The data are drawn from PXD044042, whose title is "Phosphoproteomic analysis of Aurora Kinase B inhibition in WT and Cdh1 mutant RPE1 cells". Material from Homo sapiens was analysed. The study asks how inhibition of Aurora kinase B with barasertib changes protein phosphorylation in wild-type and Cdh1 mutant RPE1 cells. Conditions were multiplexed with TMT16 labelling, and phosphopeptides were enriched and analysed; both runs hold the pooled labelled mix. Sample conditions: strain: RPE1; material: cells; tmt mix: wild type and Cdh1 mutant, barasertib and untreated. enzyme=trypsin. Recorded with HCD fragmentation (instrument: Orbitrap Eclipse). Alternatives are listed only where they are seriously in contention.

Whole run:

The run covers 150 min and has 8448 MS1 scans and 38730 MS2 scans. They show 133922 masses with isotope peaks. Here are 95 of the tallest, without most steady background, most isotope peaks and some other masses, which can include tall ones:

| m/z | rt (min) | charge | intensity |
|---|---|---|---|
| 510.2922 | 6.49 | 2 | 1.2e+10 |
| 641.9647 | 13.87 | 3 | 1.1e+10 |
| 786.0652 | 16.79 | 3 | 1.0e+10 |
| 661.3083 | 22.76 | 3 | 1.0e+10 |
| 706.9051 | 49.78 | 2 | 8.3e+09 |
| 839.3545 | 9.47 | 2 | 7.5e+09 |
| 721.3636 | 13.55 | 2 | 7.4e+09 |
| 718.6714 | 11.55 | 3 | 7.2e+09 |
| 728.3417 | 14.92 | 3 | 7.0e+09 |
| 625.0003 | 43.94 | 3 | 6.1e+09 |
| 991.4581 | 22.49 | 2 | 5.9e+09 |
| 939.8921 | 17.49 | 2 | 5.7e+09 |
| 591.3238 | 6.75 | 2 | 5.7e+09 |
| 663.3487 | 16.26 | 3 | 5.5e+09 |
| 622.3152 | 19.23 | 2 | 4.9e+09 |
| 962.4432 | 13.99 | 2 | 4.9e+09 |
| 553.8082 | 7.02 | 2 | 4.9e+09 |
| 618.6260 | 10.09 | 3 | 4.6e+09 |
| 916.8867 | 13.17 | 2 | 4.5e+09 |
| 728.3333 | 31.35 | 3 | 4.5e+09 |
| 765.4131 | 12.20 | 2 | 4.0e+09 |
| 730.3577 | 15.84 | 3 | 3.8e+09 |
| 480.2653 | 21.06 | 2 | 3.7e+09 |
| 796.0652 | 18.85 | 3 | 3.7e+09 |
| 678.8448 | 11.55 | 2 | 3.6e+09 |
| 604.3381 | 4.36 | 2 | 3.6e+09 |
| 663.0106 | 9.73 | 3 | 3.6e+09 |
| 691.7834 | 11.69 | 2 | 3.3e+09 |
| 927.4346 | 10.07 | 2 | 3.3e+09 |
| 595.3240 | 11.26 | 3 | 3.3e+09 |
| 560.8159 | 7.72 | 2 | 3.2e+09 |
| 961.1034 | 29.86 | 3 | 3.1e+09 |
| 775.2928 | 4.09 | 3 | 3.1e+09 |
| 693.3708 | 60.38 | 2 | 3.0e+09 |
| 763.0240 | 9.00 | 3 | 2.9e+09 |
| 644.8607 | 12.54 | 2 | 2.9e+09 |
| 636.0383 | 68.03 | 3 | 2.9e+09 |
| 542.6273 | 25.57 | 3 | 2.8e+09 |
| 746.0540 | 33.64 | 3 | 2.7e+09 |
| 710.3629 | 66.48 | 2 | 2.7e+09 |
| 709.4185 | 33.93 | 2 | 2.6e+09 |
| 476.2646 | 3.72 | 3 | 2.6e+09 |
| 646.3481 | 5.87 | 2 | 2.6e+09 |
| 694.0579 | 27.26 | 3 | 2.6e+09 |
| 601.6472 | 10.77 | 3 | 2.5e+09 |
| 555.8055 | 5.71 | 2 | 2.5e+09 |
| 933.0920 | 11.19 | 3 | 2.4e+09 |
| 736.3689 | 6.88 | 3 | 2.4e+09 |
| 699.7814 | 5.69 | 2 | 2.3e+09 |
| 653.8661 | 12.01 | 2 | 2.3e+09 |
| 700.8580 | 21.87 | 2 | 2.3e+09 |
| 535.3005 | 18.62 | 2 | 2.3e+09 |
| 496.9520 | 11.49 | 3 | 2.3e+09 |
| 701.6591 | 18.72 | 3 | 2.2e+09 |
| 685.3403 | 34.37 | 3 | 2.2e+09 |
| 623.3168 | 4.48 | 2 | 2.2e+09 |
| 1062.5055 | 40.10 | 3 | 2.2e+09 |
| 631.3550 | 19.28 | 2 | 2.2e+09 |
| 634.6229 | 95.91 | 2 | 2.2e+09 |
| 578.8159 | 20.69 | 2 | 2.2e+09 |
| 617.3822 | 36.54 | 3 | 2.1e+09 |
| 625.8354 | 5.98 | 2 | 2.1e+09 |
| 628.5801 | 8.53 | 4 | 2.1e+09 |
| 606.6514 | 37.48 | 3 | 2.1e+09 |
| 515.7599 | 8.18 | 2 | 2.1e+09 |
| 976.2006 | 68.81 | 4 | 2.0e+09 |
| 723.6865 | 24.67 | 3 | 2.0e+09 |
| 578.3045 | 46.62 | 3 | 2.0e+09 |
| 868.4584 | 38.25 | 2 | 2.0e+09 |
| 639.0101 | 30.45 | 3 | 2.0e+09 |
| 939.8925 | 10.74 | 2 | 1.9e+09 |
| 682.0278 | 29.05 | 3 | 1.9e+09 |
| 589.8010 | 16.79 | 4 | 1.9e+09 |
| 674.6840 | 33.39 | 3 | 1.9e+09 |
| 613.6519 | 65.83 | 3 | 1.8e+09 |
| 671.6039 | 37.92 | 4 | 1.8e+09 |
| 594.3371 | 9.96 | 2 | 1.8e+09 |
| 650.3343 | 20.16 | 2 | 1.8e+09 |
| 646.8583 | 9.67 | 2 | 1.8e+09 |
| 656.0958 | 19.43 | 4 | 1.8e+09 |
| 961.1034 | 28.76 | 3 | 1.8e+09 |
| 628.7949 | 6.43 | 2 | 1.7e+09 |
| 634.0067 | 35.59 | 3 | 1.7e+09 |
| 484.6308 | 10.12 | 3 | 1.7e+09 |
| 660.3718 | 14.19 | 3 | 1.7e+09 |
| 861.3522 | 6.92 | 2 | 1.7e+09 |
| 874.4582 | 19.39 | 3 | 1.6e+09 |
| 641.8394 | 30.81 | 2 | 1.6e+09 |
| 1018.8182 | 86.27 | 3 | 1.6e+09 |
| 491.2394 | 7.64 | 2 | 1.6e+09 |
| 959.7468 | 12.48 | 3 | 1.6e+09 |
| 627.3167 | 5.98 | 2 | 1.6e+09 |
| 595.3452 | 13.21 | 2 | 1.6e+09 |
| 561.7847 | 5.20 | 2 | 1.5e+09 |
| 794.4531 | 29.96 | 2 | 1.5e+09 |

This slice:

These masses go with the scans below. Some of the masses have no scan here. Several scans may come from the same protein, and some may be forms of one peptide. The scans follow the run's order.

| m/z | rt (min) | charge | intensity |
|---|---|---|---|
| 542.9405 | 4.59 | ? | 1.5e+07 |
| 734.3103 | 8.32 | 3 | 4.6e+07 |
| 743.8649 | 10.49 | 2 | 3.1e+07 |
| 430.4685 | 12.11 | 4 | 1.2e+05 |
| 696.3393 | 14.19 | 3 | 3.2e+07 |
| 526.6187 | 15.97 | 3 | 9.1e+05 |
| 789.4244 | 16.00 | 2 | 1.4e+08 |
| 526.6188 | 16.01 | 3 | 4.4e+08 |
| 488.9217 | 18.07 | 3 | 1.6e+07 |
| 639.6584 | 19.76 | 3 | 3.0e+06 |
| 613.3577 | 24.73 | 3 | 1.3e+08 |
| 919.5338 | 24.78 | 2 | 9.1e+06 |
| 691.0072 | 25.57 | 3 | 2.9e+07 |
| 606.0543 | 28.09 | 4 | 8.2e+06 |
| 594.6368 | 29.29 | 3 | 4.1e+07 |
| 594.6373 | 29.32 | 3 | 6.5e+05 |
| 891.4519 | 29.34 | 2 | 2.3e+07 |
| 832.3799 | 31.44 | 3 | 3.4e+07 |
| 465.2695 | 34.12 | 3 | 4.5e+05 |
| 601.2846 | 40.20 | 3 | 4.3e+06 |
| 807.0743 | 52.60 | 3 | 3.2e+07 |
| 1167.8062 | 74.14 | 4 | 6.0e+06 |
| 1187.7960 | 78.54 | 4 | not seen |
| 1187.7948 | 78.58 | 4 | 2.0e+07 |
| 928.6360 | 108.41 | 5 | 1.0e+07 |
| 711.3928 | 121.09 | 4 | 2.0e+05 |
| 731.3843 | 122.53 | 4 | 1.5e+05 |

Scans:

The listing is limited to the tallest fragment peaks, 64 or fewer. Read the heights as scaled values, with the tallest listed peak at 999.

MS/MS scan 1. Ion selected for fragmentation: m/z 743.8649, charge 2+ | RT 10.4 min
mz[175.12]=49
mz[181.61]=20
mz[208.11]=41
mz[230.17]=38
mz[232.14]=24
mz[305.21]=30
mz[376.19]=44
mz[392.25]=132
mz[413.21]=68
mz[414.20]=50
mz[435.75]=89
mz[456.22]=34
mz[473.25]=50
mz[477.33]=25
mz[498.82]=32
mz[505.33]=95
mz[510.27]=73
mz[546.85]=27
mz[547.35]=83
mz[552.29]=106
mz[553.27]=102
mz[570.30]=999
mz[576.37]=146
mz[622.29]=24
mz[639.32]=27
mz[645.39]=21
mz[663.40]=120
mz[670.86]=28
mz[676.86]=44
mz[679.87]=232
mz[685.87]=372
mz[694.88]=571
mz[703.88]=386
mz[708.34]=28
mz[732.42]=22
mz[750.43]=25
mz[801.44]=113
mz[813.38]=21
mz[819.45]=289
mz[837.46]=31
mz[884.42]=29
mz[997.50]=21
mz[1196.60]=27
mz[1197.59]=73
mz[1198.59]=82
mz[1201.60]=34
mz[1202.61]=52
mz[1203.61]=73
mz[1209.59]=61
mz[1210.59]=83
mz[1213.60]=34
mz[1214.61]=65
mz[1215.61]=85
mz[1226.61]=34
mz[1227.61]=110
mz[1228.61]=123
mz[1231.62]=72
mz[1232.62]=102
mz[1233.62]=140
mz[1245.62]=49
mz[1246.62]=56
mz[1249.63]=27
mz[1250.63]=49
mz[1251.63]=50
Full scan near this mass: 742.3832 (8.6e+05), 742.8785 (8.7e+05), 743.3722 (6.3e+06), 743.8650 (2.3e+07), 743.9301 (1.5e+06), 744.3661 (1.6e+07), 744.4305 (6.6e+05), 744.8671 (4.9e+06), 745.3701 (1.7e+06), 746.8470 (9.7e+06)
Proposed sequence: [+304.2071]-SLASSS[+79.9663]PPGSGR
Assignment confidence: 99%
Close rivals: none in contention
Source protein: Liprin-alpha-1 (PPFIA1, Q13136)
Assignments: 175.12 y(1), 232.14 y(2), 305.21 whole tag, 376.19 y(4), 392.25 b(1), 456.22 y(5)-NH3, 473.25 y(5), 477.33 a(2), 505.33 b(2), 552.29 y(6)-H2O, 553.27 y(6)-NH3, 570.30 y(6), 576.37 b(3), 639.32 y(7)-H3PO4, 645.39 b(4)-H2O, 663.40 b(4), 694.88 precursor-H3PO4^2, 732.42 b(5)-H2O, 750.43 b(5), 813.38 y(9)-H3PO4, 819.45 b(6)-H3PO4, 884.42 y(10)-H3PO4, 997.50 y(11)-H3PO4

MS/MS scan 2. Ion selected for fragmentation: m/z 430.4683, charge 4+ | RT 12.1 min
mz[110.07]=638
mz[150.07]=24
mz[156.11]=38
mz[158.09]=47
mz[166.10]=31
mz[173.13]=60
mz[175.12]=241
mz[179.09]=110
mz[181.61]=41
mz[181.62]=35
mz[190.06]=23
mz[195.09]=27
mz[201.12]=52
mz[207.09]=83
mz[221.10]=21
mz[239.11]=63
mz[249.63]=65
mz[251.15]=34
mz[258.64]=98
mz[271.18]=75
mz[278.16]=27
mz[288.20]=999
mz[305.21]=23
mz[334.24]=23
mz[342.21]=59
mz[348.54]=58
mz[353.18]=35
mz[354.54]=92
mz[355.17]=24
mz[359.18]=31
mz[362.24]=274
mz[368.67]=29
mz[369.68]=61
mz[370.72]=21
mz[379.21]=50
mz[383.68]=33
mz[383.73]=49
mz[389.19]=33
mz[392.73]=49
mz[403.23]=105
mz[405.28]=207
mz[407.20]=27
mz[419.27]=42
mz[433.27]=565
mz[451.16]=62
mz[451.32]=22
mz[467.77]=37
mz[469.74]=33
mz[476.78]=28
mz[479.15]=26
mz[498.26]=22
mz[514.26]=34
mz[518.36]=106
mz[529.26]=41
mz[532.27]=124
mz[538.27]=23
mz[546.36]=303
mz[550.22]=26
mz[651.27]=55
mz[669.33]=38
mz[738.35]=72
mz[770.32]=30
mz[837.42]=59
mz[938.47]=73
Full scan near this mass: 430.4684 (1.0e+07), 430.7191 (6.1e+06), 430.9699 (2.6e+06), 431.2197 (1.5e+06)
Proposed sequence: [+304.2071]-GALHTVS[+79.9663]HEDIR
Assignment confidence: 99%
Close rivals: none in contention
Source protein: Liprin-alpha-1 (PPFIA1, Q13136)
Assignments: 110.07 imm. H, 158.09 y(1)-NH3, 173.13 internal-TV-CO, 175.12 y(1), 201.12 internal-TV, 221.10 internal-HT-H2O, 239.11 internal-HT, 251.15 internal-LH, 271.18 y(2)-NH3, 288.20 y(2), 305.21 whole tag, 334.24 a(1), 342.21 b(4)^2, 362.24 b(1), 369.68 y(6)-H3PO4^2, 383.73 b(5)-H2O^2, 392.73 b(5)^2, 403.23 y(3), 405.28 a(2), 433.27 b(2), 469.74 y(8)-H3PO4^2, 476.78 b(7)-H3PO4^2, 514.26 y(4)-H2O, 518.36 a(3), 532.27 y(4), 538.27 y(9)-H3PO4^2, 546.36 b(3), 669.33 y(5), 738.35 y(6)-H3PO4, 837.42 y(7)-H3PO4, 938.47 y(8)-H3PO4

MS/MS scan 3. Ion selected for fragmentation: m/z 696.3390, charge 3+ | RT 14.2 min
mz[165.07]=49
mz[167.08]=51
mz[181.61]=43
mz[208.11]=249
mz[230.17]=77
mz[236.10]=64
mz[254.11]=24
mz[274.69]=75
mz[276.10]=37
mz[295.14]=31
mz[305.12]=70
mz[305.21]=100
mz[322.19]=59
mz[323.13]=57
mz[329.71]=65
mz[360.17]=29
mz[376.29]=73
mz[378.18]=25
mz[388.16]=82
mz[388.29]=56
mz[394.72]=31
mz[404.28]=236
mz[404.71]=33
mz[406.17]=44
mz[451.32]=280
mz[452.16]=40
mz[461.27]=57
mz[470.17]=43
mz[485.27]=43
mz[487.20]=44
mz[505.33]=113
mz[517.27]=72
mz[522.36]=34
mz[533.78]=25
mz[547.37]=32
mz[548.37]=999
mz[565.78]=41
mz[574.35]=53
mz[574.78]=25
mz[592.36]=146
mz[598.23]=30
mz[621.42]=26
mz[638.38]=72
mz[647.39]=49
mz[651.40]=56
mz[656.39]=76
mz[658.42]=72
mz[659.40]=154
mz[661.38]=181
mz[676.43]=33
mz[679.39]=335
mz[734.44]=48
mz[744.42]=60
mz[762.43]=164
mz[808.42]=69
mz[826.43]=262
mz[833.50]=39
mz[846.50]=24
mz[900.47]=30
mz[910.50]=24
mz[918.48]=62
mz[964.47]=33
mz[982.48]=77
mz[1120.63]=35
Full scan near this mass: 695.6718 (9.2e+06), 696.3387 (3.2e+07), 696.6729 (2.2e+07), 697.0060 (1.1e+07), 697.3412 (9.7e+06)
Proposed sequence: [+304.2071]-VTSSM[+15.9949]SS[+79.9663]PSM[+15.9949]QPK[+304.2071]
Assignment confidence: 85%
Close rivals: [+304.2071]-VTSSM[+15.9949]S[+79.9663]SPSM[+15.9949]QPK[+304.2071] (prob. 10%)
Source protein: Liprin-alpha-1 (PPFIA1, Q13136)
Assignments, taking the likeliest candidate: 274.69 y(2)^2, 276.10 internal-M[+15.9949]Q, 305.21 whole tag, 376.29 a(1), 404.28 b(1), 451.32 y(1), 505.33 b(2), 548.37 y(2), 574.35 b(3)-H2O, 592.36 b(3), 651.40 a(4), 658.42 y(3)-H2O, 659.40 y(3)-NH3, 661.38 b(4)-H2O, 676.43 y(3), 679.39 b(4), 762.43 b(5)-CH4SO, 808.42 b(5)-H2O, 826.43 b(5), 846.50 y(5)-CH4SO, 910.50 y(5), 982.48 b(7)-H3PO4

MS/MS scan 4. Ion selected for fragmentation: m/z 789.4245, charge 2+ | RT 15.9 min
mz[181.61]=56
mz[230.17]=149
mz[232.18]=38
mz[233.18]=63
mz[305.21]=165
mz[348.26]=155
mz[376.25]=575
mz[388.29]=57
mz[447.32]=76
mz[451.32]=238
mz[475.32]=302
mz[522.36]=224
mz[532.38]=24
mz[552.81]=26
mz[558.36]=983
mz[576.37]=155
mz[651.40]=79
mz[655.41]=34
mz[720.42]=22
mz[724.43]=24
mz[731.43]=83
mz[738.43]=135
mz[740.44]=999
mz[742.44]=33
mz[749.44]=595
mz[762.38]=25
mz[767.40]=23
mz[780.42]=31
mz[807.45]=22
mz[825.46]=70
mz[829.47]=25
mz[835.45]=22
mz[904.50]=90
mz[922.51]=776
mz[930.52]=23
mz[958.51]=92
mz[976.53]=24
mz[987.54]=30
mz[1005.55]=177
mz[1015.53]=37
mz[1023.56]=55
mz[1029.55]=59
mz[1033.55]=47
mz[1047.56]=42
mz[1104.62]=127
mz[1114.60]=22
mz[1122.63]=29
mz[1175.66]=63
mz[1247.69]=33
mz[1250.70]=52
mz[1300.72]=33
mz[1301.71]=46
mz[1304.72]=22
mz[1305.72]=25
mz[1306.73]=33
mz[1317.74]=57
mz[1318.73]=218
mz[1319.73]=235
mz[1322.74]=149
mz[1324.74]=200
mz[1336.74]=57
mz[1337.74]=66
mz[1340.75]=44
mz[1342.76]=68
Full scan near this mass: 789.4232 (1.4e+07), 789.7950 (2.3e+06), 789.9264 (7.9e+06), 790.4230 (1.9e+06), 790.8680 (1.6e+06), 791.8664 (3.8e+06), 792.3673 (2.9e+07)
Proposed sequence: [+304.2071]-AVT[+79.9663]PSSEAK[+304.2071]
Assignment confidence: 99%
Close rivals: none in contention
Source protein: Ataxin-2 (ATXN2, Q99700)
Assignments: 305.21 whole tag, 348.26 a(1), 376.25 b(1), 447.32 a(2), 451.32 y(1), 475.32 b(2), 522.36 y(2), 552.81 y(8)-H3PO4^2, 558.36 b(3)-H3PO4, 651.40 y(3), 655.41 b(4)-H3PO4, 720.42 y(4)-H2O, 738.43 y(4), 740.44 precursor-H3PO4^2, 742.44 b(5)-H3PO4, 780.42 precursor-H2O^2, 807.45 y(5)-H2O, 825.46 y(5), 829.47 b(6)-H3PO4, 904.50 y(6)-H2O, 922.51 y(6), 958.51 b(7)-H3PO4, 1005.55 y(7)-H3PO4, 1029.55 b(8)-H3PO4, 1104.62 y(8)-H3PO4

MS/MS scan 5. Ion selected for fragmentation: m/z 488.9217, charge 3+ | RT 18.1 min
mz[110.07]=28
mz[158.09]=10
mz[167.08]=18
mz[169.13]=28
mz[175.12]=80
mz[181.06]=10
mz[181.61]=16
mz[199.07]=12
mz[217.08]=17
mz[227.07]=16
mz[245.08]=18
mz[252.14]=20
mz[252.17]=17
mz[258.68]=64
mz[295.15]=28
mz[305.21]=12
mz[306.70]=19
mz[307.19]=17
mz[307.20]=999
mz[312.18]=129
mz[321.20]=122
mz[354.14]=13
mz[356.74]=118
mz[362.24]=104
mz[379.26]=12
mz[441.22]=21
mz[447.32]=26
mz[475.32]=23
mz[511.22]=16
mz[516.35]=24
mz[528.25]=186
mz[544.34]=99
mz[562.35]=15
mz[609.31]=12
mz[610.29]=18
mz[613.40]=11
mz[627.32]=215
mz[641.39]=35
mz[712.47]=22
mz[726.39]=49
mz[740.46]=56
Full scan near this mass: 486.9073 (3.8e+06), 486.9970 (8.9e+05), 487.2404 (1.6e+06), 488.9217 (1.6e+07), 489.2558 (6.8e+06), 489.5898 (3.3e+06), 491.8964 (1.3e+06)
Proposed sequence: [+304.2071]-GIS[+79.9663]PVVSEHR
Assignment confidence: 99%
Close rivals: none in contention
Source protein: Ataxin-2 (ATXN2, Q99700)
Assignments: 110.07 imm. H, 158.09 y(1)-NH3, 175.12 y(1), 199.07 internal-SE-H2O, 217.08 internal-SE, 295.15 y(2)-NH3, 305.21 whole tag, 312.18 y(2), 354.14 internal-SEH, 362.24 b(1), 441.22 y(3), 447.32 a(2), 475.32 b(2), 511.22 y(4)-NH3, 528.25 y(4), 544.34 b(3)-H3PO4, 609.31 y(5)-H2O, 610.29 y(5)-NH3, 627.32 y(5), 641.39 b(4)-H3PO4, 726.39 y(6), 740.46 b(5)-H3PO4

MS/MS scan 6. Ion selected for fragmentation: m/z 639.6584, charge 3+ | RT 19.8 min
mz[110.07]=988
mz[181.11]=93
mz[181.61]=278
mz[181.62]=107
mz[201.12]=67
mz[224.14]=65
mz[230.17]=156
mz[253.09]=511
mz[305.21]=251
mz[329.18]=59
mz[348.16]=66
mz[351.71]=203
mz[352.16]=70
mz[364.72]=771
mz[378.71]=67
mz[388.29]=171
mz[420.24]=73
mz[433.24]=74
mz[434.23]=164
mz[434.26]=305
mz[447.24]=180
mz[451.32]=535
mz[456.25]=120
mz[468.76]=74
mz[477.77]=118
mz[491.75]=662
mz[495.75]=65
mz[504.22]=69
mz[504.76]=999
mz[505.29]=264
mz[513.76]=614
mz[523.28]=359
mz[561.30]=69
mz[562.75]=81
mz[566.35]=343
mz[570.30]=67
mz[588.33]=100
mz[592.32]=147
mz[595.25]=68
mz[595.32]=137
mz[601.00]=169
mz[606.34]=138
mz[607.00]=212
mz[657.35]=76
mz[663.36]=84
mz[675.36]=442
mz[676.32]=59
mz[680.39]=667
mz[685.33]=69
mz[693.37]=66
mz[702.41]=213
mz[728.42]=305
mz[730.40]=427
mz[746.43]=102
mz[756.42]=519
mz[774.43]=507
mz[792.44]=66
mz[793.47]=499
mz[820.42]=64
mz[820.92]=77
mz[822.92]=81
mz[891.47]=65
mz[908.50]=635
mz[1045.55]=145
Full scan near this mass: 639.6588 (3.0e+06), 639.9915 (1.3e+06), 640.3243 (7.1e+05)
Proposed sequence: [+304.2071]-EATS[+79.9663]VHDLNDK[+304.2071]
Assignment confidence: 95%
Close rivals: none in contention
Source protein: Liprin-alpha-1 (PPFIA1, Q13136)
Assignments: 110.07 imm. H, 253.09 internal-HD, 305.21 whole tag, 352.16 internal-VHD, 434.26 b(1), 451.32 y(1), 456.25 b(6)-H3PO4^2, 505.29 b(2), 513.76 b(7)-H3PO4^2, 523.28 y(6)^2, 562.75 b(7)^2, 566.35 y(2), 570.30 b(8)-H3PO4^2, 588.33 b(3)-H2O, 606.34 b(3), 607.00 precursor-H3PO4^3, 663.36 y(3)-NH3, 675.36 b(4)-H3PO4, 680.39 y(3), 693.37 y(10)-H3PO4^2, 774.43 b(5)-H3PO4, 793.47 y(4), 891.47 y(5)-NH3, 908.50 y(5), 1045.55 y(6)

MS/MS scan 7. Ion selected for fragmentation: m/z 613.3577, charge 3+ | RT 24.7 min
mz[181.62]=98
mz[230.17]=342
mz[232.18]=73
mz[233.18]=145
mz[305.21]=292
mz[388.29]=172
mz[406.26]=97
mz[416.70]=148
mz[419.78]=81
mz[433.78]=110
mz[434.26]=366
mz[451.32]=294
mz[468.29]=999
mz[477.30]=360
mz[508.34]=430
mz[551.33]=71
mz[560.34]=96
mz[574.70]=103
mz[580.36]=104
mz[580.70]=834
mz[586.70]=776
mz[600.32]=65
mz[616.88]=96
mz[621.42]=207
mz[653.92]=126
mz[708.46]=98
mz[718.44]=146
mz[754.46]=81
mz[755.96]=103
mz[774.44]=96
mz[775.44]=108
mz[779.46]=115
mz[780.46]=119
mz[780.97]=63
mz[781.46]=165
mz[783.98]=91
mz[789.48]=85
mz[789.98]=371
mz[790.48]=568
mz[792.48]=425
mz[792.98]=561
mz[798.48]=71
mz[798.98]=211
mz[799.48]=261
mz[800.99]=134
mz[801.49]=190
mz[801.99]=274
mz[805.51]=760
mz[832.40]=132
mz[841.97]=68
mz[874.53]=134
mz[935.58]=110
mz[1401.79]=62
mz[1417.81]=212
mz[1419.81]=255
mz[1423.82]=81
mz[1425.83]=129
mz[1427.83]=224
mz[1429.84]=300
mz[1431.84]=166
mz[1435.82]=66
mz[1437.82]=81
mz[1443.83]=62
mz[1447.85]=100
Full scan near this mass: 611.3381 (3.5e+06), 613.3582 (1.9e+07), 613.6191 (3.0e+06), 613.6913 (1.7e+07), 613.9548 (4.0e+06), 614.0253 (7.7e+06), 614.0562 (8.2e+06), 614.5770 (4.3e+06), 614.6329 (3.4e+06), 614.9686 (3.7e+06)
Proposed sequence: [+304.2071]-EK[+304.2071]S[+79.9663]PSLGK[+304.2071]
Assignment confidence: 99%
Close rivals: none in contention
Source protein: Ribosomal L1 domain-containing protein 1 (RSL1D1, O76021)
Assignments: 305.21 whole tag, 406.26 a(1), 433.78 b(2)^2, 434.26 b(1), 451.32 y(1), 468.29 b(3)-H3PO4^2, 508.34 y(2), 560.34 b(5)-H3PO4^2, 580.70 precursor-H3PO4^3, 600.32 b(5)-H2O^2, 616.88 b(6)-H3PO4^2, 621.42 y(3), 653.92 y(7)-H3PO4^2, 708.46 y(4), 805.51 y(5), 874.53 y(6)-H3PO4, 935.58 b(3)-H3PO4

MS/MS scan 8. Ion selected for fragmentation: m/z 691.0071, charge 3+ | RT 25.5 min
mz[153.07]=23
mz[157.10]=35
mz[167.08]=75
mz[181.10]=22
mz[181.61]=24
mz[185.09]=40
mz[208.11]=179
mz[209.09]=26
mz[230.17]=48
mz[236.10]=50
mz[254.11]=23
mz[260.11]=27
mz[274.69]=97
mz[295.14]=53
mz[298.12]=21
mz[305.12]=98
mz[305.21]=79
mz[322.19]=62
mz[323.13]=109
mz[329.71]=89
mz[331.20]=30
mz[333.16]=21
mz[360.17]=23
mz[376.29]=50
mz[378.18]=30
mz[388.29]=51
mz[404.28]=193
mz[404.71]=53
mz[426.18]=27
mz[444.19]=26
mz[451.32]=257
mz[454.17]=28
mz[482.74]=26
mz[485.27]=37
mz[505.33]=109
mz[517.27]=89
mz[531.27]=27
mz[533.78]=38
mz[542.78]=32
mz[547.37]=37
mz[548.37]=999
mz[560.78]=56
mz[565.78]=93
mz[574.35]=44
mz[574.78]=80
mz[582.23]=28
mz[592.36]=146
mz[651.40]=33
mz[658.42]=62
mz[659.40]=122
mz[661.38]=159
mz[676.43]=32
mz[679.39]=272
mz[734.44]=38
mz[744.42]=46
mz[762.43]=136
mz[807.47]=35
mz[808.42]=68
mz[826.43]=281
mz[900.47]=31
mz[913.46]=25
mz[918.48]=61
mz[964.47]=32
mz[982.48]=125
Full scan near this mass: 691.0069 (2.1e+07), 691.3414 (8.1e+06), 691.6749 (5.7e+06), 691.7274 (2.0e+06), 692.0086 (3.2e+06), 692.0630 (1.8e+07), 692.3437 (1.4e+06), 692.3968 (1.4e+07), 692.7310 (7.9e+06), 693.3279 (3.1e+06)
Compared with scan 3, the neutral mass is about 16.00 Da lighter. The peaks in common include scan 3's b(2), b(3), b(4), b(5), y(1), y(2), y(2)^2 and y(3).
Proposed sequence: [+304.2071]-VTSSM[+15.9949]SS[+79.9663]PSMQPK[+304.2071]
Assignment confidence: 90%
Close rivals: [+304.2071]-VTSSM[+15.9949]SSPS[+79.9663]MQPK[+304.2071] (prob. 5%)
Source protein: Liprin-alpha-1 (PPFIA1, Q13136)
Assignments, taking the likeliest candidate: 157.10 internal-PS-CO, 167.08 internal-PS-H2O, 185.09 internal-PS, 260.11 internal-MQ, 274.69 y(2)^2, 305.21 whole tag, 376.29 a(1), 404.28 b(1), 444.19 internal-PSMQ, 451.32 y(1), 505.33 b(2), 548.37 y(2), 574.35 b(3)-H2O, 592.36 b(3), 651.40 a(4), 658.42 y(3)-H2O, 659.40 y(3)-NH3, 661.38 b(4)-H2O, 676.43 y(3), 679.39 b(4), 762.43 b(5)-CH4SO, 807.47 y(4), 808.42 b(5)-H2O, 826.43 b(5), 913.46 b(6), 982.48 b(7)-H3PO4

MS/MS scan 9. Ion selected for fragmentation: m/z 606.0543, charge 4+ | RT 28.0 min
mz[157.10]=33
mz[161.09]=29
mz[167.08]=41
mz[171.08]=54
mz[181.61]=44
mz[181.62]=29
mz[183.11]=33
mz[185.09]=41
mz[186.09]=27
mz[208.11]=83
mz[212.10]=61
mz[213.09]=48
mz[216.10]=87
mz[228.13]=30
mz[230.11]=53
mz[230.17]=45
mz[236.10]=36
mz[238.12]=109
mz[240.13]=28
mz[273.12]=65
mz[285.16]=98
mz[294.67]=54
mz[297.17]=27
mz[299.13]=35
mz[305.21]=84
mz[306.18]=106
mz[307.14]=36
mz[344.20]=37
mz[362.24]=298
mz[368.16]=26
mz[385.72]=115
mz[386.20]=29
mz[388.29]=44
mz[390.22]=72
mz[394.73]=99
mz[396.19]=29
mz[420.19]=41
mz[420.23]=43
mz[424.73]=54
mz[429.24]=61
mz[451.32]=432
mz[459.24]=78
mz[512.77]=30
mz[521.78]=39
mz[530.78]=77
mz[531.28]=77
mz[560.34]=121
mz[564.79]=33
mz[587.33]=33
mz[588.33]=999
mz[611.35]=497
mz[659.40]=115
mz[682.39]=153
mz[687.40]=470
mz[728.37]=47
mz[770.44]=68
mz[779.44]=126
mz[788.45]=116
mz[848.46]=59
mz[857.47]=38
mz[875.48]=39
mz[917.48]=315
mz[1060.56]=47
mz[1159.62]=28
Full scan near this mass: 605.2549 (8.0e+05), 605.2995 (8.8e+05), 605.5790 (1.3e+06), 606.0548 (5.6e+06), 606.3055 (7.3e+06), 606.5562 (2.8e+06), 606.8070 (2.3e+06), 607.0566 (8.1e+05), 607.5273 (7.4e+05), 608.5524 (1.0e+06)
Proposed sequence: [+304.2071]-GPEVTSQGVQTSS[+79.9663]PAC[+57.0215]K[+304.2071]
Assignment confidence: 95%
Close rivals: none in contention
Source protein: Ataxin-2 (ATXN2, Q99700)
Assignments: 157.10 internal-GV, 186.09 internal-QG, 212.10 internal-QT-H2O, 216.10 internal-SQ, 228.13 internal-VQ, 230.11 internal-QT, 273.12 internal-SQG, 285.16 internal-QGV, 305.21 whole tag, 306.18 y(2)^2, 362.24 b(1), 386.20 internal-GVQT, 390.22 y(4)^2, 424.73 y(5)-H3PO4^2, 451.32 y(1), 560.34 a(3), 588.33 b(3), 611.35 y(2), 659.40 a(4), 682.39 y(3), 687.40 b(4), 770.44 b(5)-H2O, 779.44 y(4), 788.45 b(5), 848.46 y(5)-H3PO4, 857.47 b(6)-H2O, 875.48 b(6), 1060.56 b(8), 1159.62 b(9)

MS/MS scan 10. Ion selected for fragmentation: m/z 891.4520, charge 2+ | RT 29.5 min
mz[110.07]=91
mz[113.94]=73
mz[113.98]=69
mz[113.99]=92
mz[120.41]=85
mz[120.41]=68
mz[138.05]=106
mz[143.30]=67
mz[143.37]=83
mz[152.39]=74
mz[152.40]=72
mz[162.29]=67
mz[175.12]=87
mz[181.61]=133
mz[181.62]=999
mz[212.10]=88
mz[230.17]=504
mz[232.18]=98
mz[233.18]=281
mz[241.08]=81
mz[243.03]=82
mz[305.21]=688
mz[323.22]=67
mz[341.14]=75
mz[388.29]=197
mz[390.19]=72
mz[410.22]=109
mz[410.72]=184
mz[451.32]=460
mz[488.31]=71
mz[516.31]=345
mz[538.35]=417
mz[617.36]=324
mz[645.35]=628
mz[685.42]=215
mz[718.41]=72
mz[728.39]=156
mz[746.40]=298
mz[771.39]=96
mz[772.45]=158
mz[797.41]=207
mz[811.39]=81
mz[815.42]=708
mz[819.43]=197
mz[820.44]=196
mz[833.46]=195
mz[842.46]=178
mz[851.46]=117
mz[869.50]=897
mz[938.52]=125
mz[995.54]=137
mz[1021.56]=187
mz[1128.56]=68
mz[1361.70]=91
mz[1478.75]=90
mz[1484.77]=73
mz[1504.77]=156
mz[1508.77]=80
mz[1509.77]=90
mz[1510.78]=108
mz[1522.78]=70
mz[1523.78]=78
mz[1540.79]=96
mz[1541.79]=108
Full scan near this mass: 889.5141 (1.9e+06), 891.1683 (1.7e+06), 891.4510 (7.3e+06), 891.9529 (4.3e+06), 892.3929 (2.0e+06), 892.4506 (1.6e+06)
Proposed sequence: [+304.2071]-PNETS[+79.9663]PSFSK[+304.2071]
Assignment confidence: 99%
Close rivals: none in contention
Source protein: Ataxin-2 (ATXN2, Q99700)
Assignments: 305.21 whole tag, 451.32 y(1), 488.31 a(2), 516.31 b(2), 538.35 y(2), 617.36 a(3), 645.35 b(3), 685.42 y(3), 718.41 a(4), 728.39 b(4)-H2O, 746.40 b(4), 772.45 y(4), 815.42 b(5)-H3PO4, 842.46 precursor-H3PO4^2, 869.50 y(5), 938.52 y(6)-H3PO4

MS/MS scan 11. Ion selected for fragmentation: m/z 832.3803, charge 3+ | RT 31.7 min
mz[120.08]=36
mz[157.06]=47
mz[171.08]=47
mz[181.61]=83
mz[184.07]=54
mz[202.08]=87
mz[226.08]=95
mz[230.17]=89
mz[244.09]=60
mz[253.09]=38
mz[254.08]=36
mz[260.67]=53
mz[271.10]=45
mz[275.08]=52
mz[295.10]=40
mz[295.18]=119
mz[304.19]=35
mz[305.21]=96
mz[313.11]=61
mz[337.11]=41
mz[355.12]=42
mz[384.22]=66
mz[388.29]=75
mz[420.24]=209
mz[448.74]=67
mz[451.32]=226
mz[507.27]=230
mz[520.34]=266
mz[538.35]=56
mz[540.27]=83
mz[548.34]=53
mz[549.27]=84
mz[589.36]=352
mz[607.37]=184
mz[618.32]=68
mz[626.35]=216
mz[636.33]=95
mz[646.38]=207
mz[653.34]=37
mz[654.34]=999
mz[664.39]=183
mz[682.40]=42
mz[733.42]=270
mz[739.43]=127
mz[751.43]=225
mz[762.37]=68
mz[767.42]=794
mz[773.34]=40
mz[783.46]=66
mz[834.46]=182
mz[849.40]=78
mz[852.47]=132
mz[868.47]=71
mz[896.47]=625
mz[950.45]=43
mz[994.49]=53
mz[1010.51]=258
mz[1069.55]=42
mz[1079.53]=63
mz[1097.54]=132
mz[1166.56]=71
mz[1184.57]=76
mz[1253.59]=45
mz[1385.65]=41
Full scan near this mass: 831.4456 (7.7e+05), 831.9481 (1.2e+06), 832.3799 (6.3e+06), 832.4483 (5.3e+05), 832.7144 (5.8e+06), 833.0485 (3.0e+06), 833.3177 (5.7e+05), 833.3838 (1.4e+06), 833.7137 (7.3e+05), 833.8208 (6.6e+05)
Proposed sequence: [+304.2071]-DSFIENSSSNC[+57.0215]TSGSS[+79.9663]K[+304.2071]
Assignment confidence: 95%
Close rivals: none in contention
Source protein: Ataxin-2 (ATXN2, Q99700)
Assignments: 120.08 imm. F, 184.07 internal-NS-H2O, 202.08 internal-NS, 226.08 internal-EN-H2O, 244.09 internal-EN, 260.67 y(2)-H3PO4^2, 275.08 internal-NC[+57.0215], 304.19 y(3)-H3PO4^2, 305.21 whole tag, 420.24 b(1), 451.32 y(1), 507.27 b(2), 520.34 y(2)-H3PO4, 607.37 y(3)-H3PO4, 618.32 y(2), 626.35 a(3), 636.33 b(3)-H2O, 654.34 b(3), 664.39 y(4)-H3PO4, 739.43 a(4), 751.43 y(5)-H3PO4, 762.37 y(4), 767.42 b(4), 849.40 y(5), 852.47 y(6)-H3PO4, 868.47 a(5), 896.47 b(5), 950.45 y(6), 1010.51 b(6), 1069.55 a(7), 1079.53 b(7)-H2O, 1097.54 b(7), 1166.56 b(8)-H2O, 1184.57 b(8), 1253.59 b(9)-H2O, 1385.65 b(10)

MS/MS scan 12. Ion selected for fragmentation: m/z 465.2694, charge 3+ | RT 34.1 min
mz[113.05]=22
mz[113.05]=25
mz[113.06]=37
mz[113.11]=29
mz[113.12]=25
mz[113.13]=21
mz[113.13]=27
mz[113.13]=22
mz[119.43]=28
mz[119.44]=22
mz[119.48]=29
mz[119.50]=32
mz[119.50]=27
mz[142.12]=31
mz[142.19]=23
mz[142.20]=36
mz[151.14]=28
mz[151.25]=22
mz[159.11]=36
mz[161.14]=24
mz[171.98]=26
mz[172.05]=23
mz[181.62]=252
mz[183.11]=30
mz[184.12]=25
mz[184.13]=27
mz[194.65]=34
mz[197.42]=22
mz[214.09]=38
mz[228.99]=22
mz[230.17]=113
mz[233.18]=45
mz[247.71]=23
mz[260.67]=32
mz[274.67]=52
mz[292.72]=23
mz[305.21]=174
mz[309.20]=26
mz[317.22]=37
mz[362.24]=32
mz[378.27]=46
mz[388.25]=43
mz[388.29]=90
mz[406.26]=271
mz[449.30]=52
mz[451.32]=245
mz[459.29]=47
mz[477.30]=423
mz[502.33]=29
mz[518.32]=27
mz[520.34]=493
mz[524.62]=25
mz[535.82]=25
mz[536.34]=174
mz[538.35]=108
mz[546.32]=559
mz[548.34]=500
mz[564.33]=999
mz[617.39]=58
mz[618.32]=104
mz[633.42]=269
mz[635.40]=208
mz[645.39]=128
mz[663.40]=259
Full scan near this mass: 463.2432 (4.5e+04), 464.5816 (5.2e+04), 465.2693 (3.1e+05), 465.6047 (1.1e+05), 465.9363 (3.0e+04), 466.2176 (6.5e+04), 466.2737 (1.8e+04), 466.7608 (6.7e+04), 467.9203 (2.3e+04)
Proposed sequence: [+304.2071]-TASVLS[+79.9663]K[+304.2071]
Assignment confidence: 99%
Close rivals: none in contention
Source protein: Ribosomal L1 domain-containing protein 1 (RSL1D1, O76021)
Assignments: 260.67 y(2)-H3PO4^2, 305.21 whole tag, 317.22 y(3)-H3PO4^2, 378.27 a(1), 406.26 b(1), 449.30 a(2), 451.32 y(1), 459.29 b(2)-H2O, 477.30 b(2), 520.34 y(2)-H3PO4, 536.34 a(3), 546.32 b(3)-H2O, 564.33 b(3), 618.32 y(2), 633.42 y(3)-H3PO4, 635.40 a(4), 645.39 b(4)-H2O, 663.40 b(4)

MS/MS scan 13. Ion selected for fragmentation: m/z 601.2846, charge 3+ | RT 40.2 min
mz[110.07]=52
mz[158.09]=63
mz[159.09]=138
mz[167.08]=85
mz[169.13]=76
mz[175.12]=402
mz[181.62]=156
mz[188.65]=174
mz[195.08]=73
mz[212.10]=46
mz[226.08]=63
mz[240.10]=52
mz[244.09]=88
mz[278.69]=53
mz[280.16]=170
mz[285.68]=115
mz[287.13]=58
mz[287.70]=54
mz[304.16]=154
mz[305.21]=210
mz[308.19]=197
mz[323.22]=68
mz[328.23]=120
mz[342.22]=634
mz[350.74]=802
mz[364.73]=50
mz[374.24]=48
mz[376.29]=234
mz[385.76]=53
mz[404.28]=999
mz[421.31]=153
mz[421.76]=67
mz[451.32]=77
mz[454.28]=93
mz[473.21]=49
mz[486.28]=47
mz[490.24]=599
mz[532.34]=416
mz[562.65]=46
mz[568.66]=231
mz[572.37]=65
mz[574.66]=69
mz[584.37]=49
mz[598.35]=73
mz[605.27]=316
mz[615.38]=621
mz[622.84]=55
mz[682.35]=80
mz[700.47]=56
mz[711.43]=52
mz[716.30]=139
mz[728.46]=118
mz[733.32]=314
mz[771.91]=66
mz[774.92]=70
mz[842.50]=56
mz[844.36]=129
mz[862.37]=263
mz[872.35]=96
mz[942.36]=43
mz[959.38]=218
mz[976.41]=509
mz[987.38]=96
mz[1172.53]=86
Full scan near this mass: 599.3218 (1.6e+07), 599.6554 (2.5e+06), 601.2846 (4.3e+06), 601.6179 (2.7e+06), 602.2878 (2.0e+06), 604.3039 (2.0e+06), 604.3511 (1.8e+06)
Proposed sequence: [+304.2071]-VQT[+79.9663]LNEQDWER
Assignment confidence: 99%
Close rivals: none in contention
Source protein: Liprin-alpha-1 (PPFIA1, Q13136)
Assignments: 158.09 y(1)-NH3, 159.09 imm. W, 175.12 y(1), 226.08 internal-NE-H2O, 244.09 internal-NE, 287.13 y(2)-NH3, 304.16 y(2), 305.21 whole tag, 376.29 a(1), 404.28 b(1), 473.21 y(3)-NH3, 490.24 y(3), 532.34 b(2), 605.27 y(4), 615.38 b(3)-H3PO4, 716.30 y(5)-NH3, 728.46 b(4)-H3PO4, 733.32 y(5), 842.50 b(5)-H3PO4, 844.36 y(6)-H2O, 862.37 y(6), 959.38 y(7)-NH3, 976.41 y(7), 1172.53 y(9)-H3PO4

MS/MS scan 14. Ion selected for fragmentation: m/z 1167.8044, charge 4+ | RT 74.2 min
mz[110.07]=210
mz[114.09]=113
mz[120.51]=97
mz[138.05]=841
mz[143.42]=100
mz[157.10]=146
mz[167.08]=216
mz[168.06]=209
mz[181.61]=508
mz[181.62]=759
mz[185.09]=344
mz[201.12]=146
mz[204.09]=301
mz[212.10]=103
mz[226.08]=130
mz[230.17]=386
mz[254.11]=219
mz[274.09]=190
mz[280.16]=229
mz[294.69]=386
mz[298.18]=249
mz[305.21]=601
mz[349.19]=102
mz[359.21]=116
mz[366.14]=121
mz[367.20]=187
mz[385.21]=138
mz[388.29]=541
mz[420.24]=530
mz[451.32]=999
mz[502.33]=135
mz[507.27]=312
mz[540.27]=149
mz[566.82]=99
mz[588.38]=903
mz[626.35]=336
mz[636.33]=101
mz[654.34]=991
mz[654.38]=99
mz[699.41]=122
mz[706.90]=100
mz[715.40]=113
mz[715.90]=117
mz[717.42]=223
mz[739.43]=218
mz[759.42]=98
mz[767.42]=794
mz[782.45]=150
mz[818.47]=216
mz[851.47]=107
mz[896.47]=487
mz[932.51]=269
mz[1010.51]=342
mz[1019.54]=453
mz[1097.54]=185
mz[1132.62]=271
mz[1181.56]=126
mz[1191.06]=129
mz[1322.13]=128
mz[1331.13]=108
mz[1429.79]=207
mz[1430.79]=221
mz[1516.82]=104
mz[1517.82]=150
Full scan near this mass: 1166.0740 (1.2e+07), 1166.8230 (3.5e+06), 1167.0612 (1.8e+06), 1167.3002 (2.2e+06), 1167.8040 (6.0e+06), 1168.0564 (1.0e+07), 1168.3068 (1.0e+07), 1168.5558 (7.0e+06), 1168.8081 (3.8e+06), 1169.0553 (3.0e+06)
Proposed sequence: not identified

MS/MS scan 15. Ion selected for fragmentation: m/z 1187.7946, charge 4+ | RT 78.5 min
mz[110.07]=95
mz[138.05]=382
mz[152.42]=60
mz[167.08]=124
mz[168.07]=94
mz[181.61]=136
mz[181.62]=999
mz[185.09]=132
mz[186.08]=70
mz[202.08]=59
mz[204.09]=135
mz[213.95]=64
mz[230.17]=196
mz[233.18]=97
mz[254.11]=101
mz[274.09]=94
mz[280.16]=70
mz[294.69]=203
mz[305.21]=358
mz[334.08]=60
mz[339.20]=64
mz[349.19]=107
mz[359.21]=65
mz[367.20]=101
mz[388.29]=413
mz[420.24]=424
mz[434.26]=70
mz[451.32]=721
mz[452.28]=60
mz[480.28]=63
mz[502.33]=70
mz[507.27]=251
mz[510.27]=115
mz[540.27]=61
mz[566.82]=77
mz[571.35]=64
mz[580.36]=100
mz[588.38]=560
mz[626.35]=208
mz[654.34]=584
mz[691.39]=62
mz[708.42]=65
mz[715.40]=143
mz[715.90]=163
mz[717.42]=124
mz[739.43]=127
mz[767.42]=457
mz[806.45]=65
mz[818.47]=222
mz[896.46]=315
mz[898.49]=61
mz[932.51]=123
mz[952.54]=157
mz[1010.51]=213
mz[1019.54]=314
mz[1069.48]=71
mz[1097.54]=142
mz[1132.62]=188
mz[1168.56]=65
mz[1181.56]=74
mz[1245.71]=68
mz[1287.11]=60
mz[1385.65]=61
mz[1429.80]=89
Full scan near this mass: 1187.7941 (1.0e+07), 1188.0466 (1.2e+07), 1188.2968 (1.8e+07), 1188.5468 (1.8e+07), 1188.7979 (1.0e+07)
Proposed sequence: [+304.2071]-DSFIENSSSNC[+57.0215]TS[+79.9663]GS[+79.9663]SK[+304.2071]PNSPSIS[+79.9663]PSILSNTEHK[+304.2071]
Assignment confidence: 35%
Close rivals: [+304.2071]-DSFIENSSSNC[+57.0215]T[+79.9663]S[+79.9663]GSSK[+304.2071]PNSPSIS[+79.9663]PSILSNTEHK[+304.2071] (prob. 25%); [+304.2071]-DSFIENSSSNC[+57.0215]T[+79.9663]SGS[+79.9663]SK[+304.2071]PNSPSIS[+79.9663]PSILSNTEHK[+304.2071] (prob. 25%)
Source protein: Ataxin-2 (ATXN2, Q99700)
Assignments, taking the likeliest candidate: 110.07 imm. H, 167.08 internal-SP-H2O, 185.09 internal-SP, 202.08 internal-NS, 294.69 y(2)^2, 305.21 whole tag, 359.21 y(3)^2, 420.24 b(1), 451.32 y(1), 507.27 b(2), 510.27 y(6)^2, 566.82 y(7)^2, 571.35 y(2)-NH3, 588.38 y(2), 626.35 a(3), 654.34 b(3), 715.40 y(10)^2, 715.90 y(10)^2 13C, 717.42 y(3), 739.43 a(4), 767.42 b(4), 806.45 y(12)-H3PO4^2, 818.47 y(4), 896.46 b(5), 898.49 y(14)-H3PO4^2, 932.51 y(5), 1010.51 b(6), 1019.54 y(6), 1097.54 b(7), 1132.62 y(7), 1245.71 y(8), 1385.65 b(10), 1429.80 y(10)

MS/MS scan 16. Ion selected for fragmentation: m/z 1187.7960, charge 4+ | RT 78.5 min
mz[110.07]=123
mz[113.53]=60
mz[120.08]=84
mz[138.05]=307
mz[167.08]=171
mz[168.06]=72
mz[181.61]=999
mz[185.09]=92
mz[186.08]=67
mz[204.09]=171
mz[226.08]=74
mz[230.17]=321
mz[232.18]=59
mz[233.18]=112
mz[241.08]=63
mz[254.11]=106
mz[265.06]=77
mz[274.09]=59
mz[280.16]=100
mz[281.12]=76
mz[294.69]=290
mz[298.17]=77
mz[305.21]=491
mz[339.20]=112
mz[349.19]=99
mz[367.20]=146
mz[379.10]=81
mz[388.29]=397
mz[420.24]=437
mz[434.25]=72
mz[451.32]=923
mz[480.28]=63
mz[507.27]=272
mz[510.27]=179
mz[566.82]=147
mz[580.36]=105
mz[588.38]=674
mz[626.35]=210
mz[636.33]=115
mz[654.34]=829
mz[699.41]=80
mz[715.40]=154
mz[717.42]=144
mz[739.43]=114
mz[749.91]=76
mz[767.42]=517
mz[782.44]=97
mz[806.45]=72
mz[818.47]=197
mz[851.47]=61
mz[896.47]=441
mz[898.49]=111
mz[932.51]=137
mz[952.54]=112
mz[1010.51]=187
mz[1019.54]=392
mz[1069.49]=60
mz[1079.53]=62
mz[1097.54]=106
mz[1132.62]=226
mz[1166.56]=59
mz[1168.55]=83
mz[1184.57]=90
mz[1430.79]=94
Proposed sequence: [+304.2071]-DSFIENSSSNC[+57.0215]TS[+79.9663]GS[+79.9663]SK[+304.2071]PNSPSIS[+79.9663]PSILSNTEHK[+304.2071]
Assignment confidence: 40%
Close rivals: [+304.2071]-DSFIENSSSNC[+57.0215]T[+79.9663]S[+79.9663]GSSK[+304.2071]PNSPSIS[+79.9663]PSILSNTEHK[+304.2071] (prob. 25%); [+304.2071]-DSFIENSSSNC[+57.0215]T[+79.9663]SGS[+79.9663]SK[+304.2071]PNSPSIS[+79.9663]PSILSNTEHK[+304.2071] (prob. 25%)
Source protein: Ataxin-2 (ATXN2, Q99700)
Assignments, taking the likeliest candidate: 110.07 imm. H, 120.08 imm. F, 167.08 internal-SP-H2O, 185.09 internal-SP, 265.06 internal-S[+79.9663]P, 280.16 internal-PSI-H2O, 294.69 y(2)^2, 298.17 internal-PSI, 305.21 whole tag, 420.24 b(1), 451.32 y(1), 507.27 b(2), 510.27 y(6)^2, 566.82 y(7)^2, 588.38 y(2), 626.35 a(3), 636.33 b(3)-H2O, 654.34 b(3), 699.41 y(3)-H2O, 715.40 y(10)^2, 717.42 y(3), 739.43 a(4), 749.91 y(11)-H3PO4^2, 767.42 b(4), 806.45 y(12)-H3PO4^2, 818.47 y(4), 896.47 b(5), 932.51 y(5), 1010.51 b(6), 1019.54 y(6), 1079.53 b(7)-H2O, 1097.54 b(7), 1132.62 y(7), 1166.56 b(8)-H2O, 1184.57 b(8)

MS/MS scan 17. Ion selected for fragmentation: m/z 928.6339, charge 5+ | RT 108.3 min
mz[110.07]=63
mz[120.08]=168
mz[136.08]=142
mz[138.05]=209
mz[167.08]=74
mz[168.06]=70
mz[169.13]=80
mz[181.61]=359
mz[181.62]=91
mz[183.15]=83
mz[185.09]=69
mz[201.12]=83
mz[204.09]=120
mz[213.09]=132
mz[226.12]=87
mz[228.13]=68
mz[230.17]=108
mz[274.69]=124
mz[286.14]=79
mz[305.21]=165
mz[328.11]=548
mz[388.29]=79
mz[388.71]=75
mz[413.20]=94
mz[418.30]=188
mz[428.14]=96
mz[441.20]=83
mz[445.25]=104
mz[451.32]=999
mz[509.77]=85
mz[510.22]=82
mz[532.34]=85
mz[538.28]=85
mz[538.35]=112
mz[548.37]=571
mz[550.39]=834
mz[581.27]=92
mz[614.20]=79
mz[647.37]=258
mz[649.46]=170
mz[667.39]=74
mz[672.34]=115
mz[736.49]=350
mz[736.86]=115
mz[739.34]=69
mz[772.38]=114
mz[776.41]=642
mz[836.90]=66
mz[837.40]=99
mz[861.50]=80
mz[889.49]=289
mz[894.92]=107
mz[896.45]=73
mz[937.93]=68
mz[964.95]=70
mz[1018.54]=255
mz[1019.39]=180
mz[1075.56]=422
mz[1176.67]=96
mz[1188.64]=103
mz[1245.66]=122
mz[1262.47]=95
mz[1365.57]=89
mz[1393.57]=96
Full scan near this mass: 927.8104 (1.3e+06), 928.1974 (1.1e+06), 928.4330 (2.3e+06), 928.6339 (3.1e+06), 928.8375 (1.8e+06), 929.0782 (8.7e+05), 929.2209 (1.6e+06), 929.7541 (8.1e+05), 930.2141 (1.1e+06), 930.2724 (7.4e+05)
Proposed sequence: [+304.2071]-INDELEGLGLDAGS[+79.9663]EGDPPRDDC[+57.0215]YDSSSLPDDISVVK[+304.2071] selected as M+1
Assignment confidence: 20%
Close rivals: [+304.2071]-INDELEGLGLDAGSEGDPPRDDC[+57.0215]YDS[+79.9663]SSLPDDISVVK[+304.2071] selected as M+1 (prob. 20%); [+304.2071]-INDELEGLGLDAGSEGDPPRDDC[+57.0215]YDSS[+79.9663]SLPDDISVVK[+304.2071] selected as M+1 (prob. 20%); [+304.2071]-INDELEGLGLDAGSEGDPPRDDC[+57.0215]YDSSS[+79.9663]LPDDISVVK[+304.2071] selected as M+1 (prob. 15%)
Source protein: BEN domain-containing protein 3 (BEND3, Q5T5X7), if the peptide is right
Assignments, taking the likeliest candidate: 136.08 imm. Y, 185.09 internal-DP-CO, 201.12 internal-SL, 213.09 internal-DP, 228.13 internal-GLG, 286.14 internal-GLD, 305.21 whole tag, 328.11 internal-PDD, 413.20 internal-SLPD, 418.30 b(1), 441.20 internal-LPDD, 451.32 y(1), 532.34 b(2), 550.39 y(2), 581.27 internal-PPRDD, 647.37 b(3), 649.46 y(3), 736.49 y(4), 776.41 b(4), 861.50 a(5), 889.49 b(5), 1018.54 b(6), 1075.56 b(7), 1176.67 y(8), 1188.64 b(8), 1245.66 b(9)

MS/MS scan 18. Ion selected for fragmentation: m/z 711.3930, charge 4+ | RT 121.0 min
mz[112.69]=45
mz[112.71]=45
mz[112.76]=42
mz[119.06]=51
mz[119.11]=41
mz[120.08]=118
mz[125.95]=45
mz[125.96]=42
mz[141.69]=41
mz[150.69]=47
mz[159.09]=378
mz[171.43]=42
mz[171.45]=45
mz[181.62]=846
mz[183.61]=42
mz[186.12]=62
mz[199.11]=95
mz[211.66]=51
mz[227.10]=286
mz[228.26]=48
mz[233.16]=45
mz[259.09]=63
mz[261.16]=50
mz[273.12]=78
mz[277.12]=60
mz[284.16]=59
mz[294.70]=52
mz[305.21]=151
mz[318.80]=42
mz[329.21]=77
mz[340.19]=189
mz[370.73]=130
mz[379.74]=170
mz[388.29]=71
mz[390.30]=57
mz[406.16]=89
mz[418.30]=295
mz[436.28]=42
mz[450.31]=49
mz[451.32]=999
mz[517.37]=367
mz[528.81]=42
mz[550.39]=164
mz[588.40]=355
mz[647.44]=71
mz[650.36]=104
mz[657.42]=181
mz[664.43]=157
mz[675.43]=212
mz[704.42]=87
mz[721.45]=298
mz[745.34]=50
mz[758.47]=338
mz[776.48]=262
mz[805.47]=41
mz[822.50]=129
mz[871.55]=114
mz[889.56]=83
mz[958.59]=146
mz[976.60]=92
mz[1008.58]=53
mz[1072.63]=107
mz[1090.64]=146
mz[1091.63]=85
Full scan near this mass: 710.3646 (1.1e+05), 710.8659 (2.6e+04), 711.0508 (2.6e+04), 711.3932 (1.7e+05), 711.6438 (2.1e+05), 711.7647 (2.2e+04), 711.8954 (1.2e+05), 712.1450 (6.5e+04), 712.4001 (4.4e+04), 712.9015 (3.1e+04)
Proposed sequence: [+304.2071]-IVASTLSNPELFEEWTGNVK[+304.2071]
Assignment confidence: 99%
Close rivals: none in contention
Source protein: Aspartate aminotransferase, cytoplasmic (GOT1, P17174)
Assignments: 120.08 imm. F, 159.09 imm. W, 199.11 internal-PE-CO, 227.10 internal-PE, 233.16 internal-LF-CO, 259.09 internal-EE, 261.16 internal-LF, 273.12 internal-TGN, 277.12 internal-FE, 305.21 whole tag, 340.19 internal-PEL, 390.30 a(1), 406.16 internal-FEE, 418.30 b(1), 451.32 y(1), 517.37 b(2), 550.39 y(2), 588.40 b(3), 647.44 a(4), 657.42 b(4)-H2O, 664.43 y(3), 675.43 b(4), 704.42 y(4)-NH3, 721.45 y(4), 745.34 internal-PELFEE, 758.47 b(5)-H2O, 776.48 b(5), 805.47 y(5)-NH3, 822.50 y(5), 871.55 b(6)-H2O, 889.56 b(6), 958.59 b(7)-H2O, 976.60 b(7), 1008.58 y(6), 1072.63 b(8)-H2O, 1090.64 b(8)

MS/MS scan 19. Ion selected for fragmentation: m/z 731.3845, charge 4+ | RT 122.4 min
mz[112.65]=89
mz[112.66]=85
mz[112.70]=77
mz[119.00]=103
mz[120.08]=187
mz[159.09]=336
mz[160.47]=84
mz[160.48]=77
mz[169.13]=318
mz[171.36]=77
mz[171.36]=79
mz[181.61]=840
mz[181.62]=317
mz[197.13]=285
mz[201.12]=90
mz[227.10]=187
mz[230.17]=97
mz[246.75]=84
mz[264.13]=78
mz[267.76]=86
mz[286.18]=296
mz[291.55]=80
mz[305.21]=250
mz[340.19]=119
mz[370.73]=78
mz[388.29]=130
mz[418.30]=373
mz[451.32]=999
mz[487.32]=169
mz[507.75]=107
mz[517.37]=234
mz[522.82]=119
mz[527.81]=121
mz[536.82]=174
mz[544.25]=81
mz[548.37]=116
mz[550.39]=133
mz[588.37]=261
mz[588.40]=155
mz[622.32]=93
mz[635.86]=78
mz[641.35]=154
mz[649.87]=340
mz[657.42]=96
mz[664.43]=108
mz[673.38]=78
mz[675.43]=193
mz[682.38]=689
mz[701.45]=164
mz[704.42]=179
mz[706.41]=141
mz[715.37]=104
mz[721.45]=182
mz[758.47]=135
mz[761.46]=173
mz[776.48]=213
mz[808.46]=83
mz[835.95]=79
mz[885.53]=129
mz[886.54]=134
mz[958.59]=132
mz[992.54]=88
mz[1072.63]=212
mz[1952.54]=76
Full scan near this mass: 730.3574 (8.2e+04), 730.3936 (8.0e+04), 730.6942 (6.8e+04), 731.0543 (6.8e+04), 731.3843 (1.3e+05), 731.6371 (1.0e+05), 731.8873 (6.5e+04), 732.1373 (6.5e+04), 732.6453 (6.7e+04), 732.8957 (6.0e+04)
Against scan 18, the neutral mass is about 79.97 Da heavier. The peaks in common include that scan's b(2), b(3), b(4), b(5), y(1), y(2), y(3) and y(4).
Proposed sequence: [+304.2071]-IVASTLS[+79.9663]NPELFEEWTGNVK[+304.2071]
Assignment confidence: 98%
Close rivals: none in contention
Source protein: Aspartate aminotransferase, cytoplasmic (GOT1, P17174)
Assignments: 120.08 imm. F, 159.09 imm. W, 305.21 whole tag, 340.19 internal-PEL, 418.30 b(1), 451.32 y(1), 517.37 b(2), 550.39 y(2), 588.40 b(3), 657.42 b(4)-H2O, 664.43 y(3), 675.43 b(4), 704.42 y(4)-NH3, 721.45 y(4), 758.47 b(5)-H2O, 776.48 b(5), 958.59 b(7)-H3PO4, 1072.63 b(8)-H3PO4

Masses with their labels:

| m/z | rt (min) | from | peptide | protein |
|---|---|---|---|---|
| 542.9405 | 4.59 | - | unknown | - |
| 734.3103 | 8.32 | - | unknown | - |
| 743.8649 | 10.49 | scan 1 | [+304.2071]-SLASSS[+79.9663]PPGSGR | PPFIA1 |
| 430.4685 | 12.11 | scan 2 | [+304.2071]-GALHTVS[+79.9663]HEDIR | PPFIA1 |
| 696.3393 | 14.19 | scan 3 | [+304.2071]-VTSSM[+15.9949]SS[+79.9663]PSM[+15.9949]QPK[+304.2071] (site uncertain) | PPFIA1 |
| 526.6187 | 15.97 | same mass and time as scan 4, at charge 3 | [+304.2071]-AVT[+79.9663]PSSEAK[+304.2071] | ATXN2 |
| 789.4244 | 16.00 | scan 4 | [+304.2071]-AVT[+79.9663]PSSEAK[+304.2071] | ATXN2 |
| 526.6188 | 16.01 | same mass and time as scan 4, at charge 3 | [+304.2071]-AVT[+79.9663]PSSEAK[+304.2071] | ATXN2 |
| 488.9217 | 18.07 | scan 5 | [+304.2071]-GIS[+79.9663]PVVSEHR | ATXN2 |
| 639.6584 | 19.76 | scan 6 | [+304.2071]-EATS[+79.9663]VHDLNDK[+304.2071] | PPFIA1 |
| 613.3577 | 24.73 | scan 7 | [+304.2071]-EK[+304.2071]S[+79.9663]PSLGK[+304.2071] | RSL1D1 |
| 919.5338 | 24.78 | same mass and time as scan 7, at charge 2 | [+304.2071]-EK[+304.2071]S[+79.9663]PSLGK[+304.2071] | RSL1D1 |
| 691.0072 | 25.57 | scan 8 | [+304.2071]-VTSSM[+15.9949]SS[+79.9663]PSMQPK[+304.2071] (site uncertain) | PPFIA1 |
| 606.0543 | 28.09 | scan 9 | [+304.2071]-GPEVTSQGVQTSS[+79.9663]PAC[+57.0215]K[+304.2071] | ATXN2 |
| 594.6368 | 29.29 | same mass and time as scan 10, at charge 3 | [+304.2071]-PNETS[+79.9663]PSFSK[+304.2071] | ATXN2 |
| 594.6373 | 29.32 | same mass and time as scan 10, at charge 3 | [+304.2071]-PNETS[+79.9663]PSFSK[+304.2071] | ATXN2 |
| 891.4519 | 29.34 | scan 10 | [+304.2071]-PNETS[+79.9663]PSFSK[+304.2071] | ATXN2 |
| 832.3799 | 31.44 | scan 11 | [+304.2071]-DSFIENSSSNC[+57.0215]TSGSS[+79.9663]K[+304.2071] | ATXN2 |
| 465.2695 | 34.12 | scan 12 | [+304.2071]-TASVLS[+79.9663]K[+304.2071] | RSL1D1 |
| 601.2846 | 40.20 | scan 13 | [+304.2071]-VQT[+79.9663]LNEQDWER | PPFIA1 |
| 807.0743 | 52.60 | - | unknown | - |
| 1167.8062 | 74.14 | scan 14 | unknown | - |
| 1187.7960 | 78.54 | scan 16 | [+304.2071]-DSFIENSSSNC[+57.0215]TS[+79.9663]GS[+79.9663]SK[+304.2071]PNSPSIS[+79.9663]PSILSNTEHK[+304.2071] (site uncertain) | ATXN2 |
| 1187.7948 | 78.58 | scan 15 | [+304.2071]-DSFIENSSSNC[+57.0215]TS[+79.9663]GS[+79.9663]SK[+304.2071]PNSPSIS[+79.9663]PSILSNTEHK[+304.2071] (site uncertain) | ATXN2 |
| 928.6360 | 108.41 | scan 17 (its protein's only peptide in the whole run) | [+304.2071]-INDELEGLGLDAGS[+79.9663]EGDPPRDDC[+57.0215]YDSSSLPDDISVVK[+304.2071] selected as M+1 (only a guess) | BEND3, if the peptide is right (rests on one peptide) |
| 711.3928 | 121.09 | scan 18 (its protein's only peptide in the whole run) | [+304.2071]-IVASTLSNPELFEEWTGNVK[+304.2071] | GOT1 (rests on one peptide) |
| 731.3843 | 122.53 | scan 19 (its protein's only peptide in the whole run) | [+304.2071]-IVASTLS[+79.9663]NPELFEEWTGNVK[+304.2071] | GOT1 (rests on one peptide) |

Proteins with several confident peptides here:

- Scans 1, 2, 3, 6, 8 and 13: 5 peptides of Liprin-alpha-1 (PPFIA1, Q13136). These scans cover residues 335-345, 570-580, 688-699, 757-768 and 1166-1178 of its 1202 residues.
- Scans 4, 5, 9, 10, 11, 15 and 16: 6 peptides of Ataxin-2 (ATXN2, Q99700). These scans cover residues 739-747, 768-777, 782-791, 842-875 and 877-893 of its 1313 residues.
- Scans 7 and 12: 2 peptides of Ribosomal L1 domain-containing protein 1 (RSL1D1, O76021). These scans cover residues 312-318 and 441-448 of its 490 residues.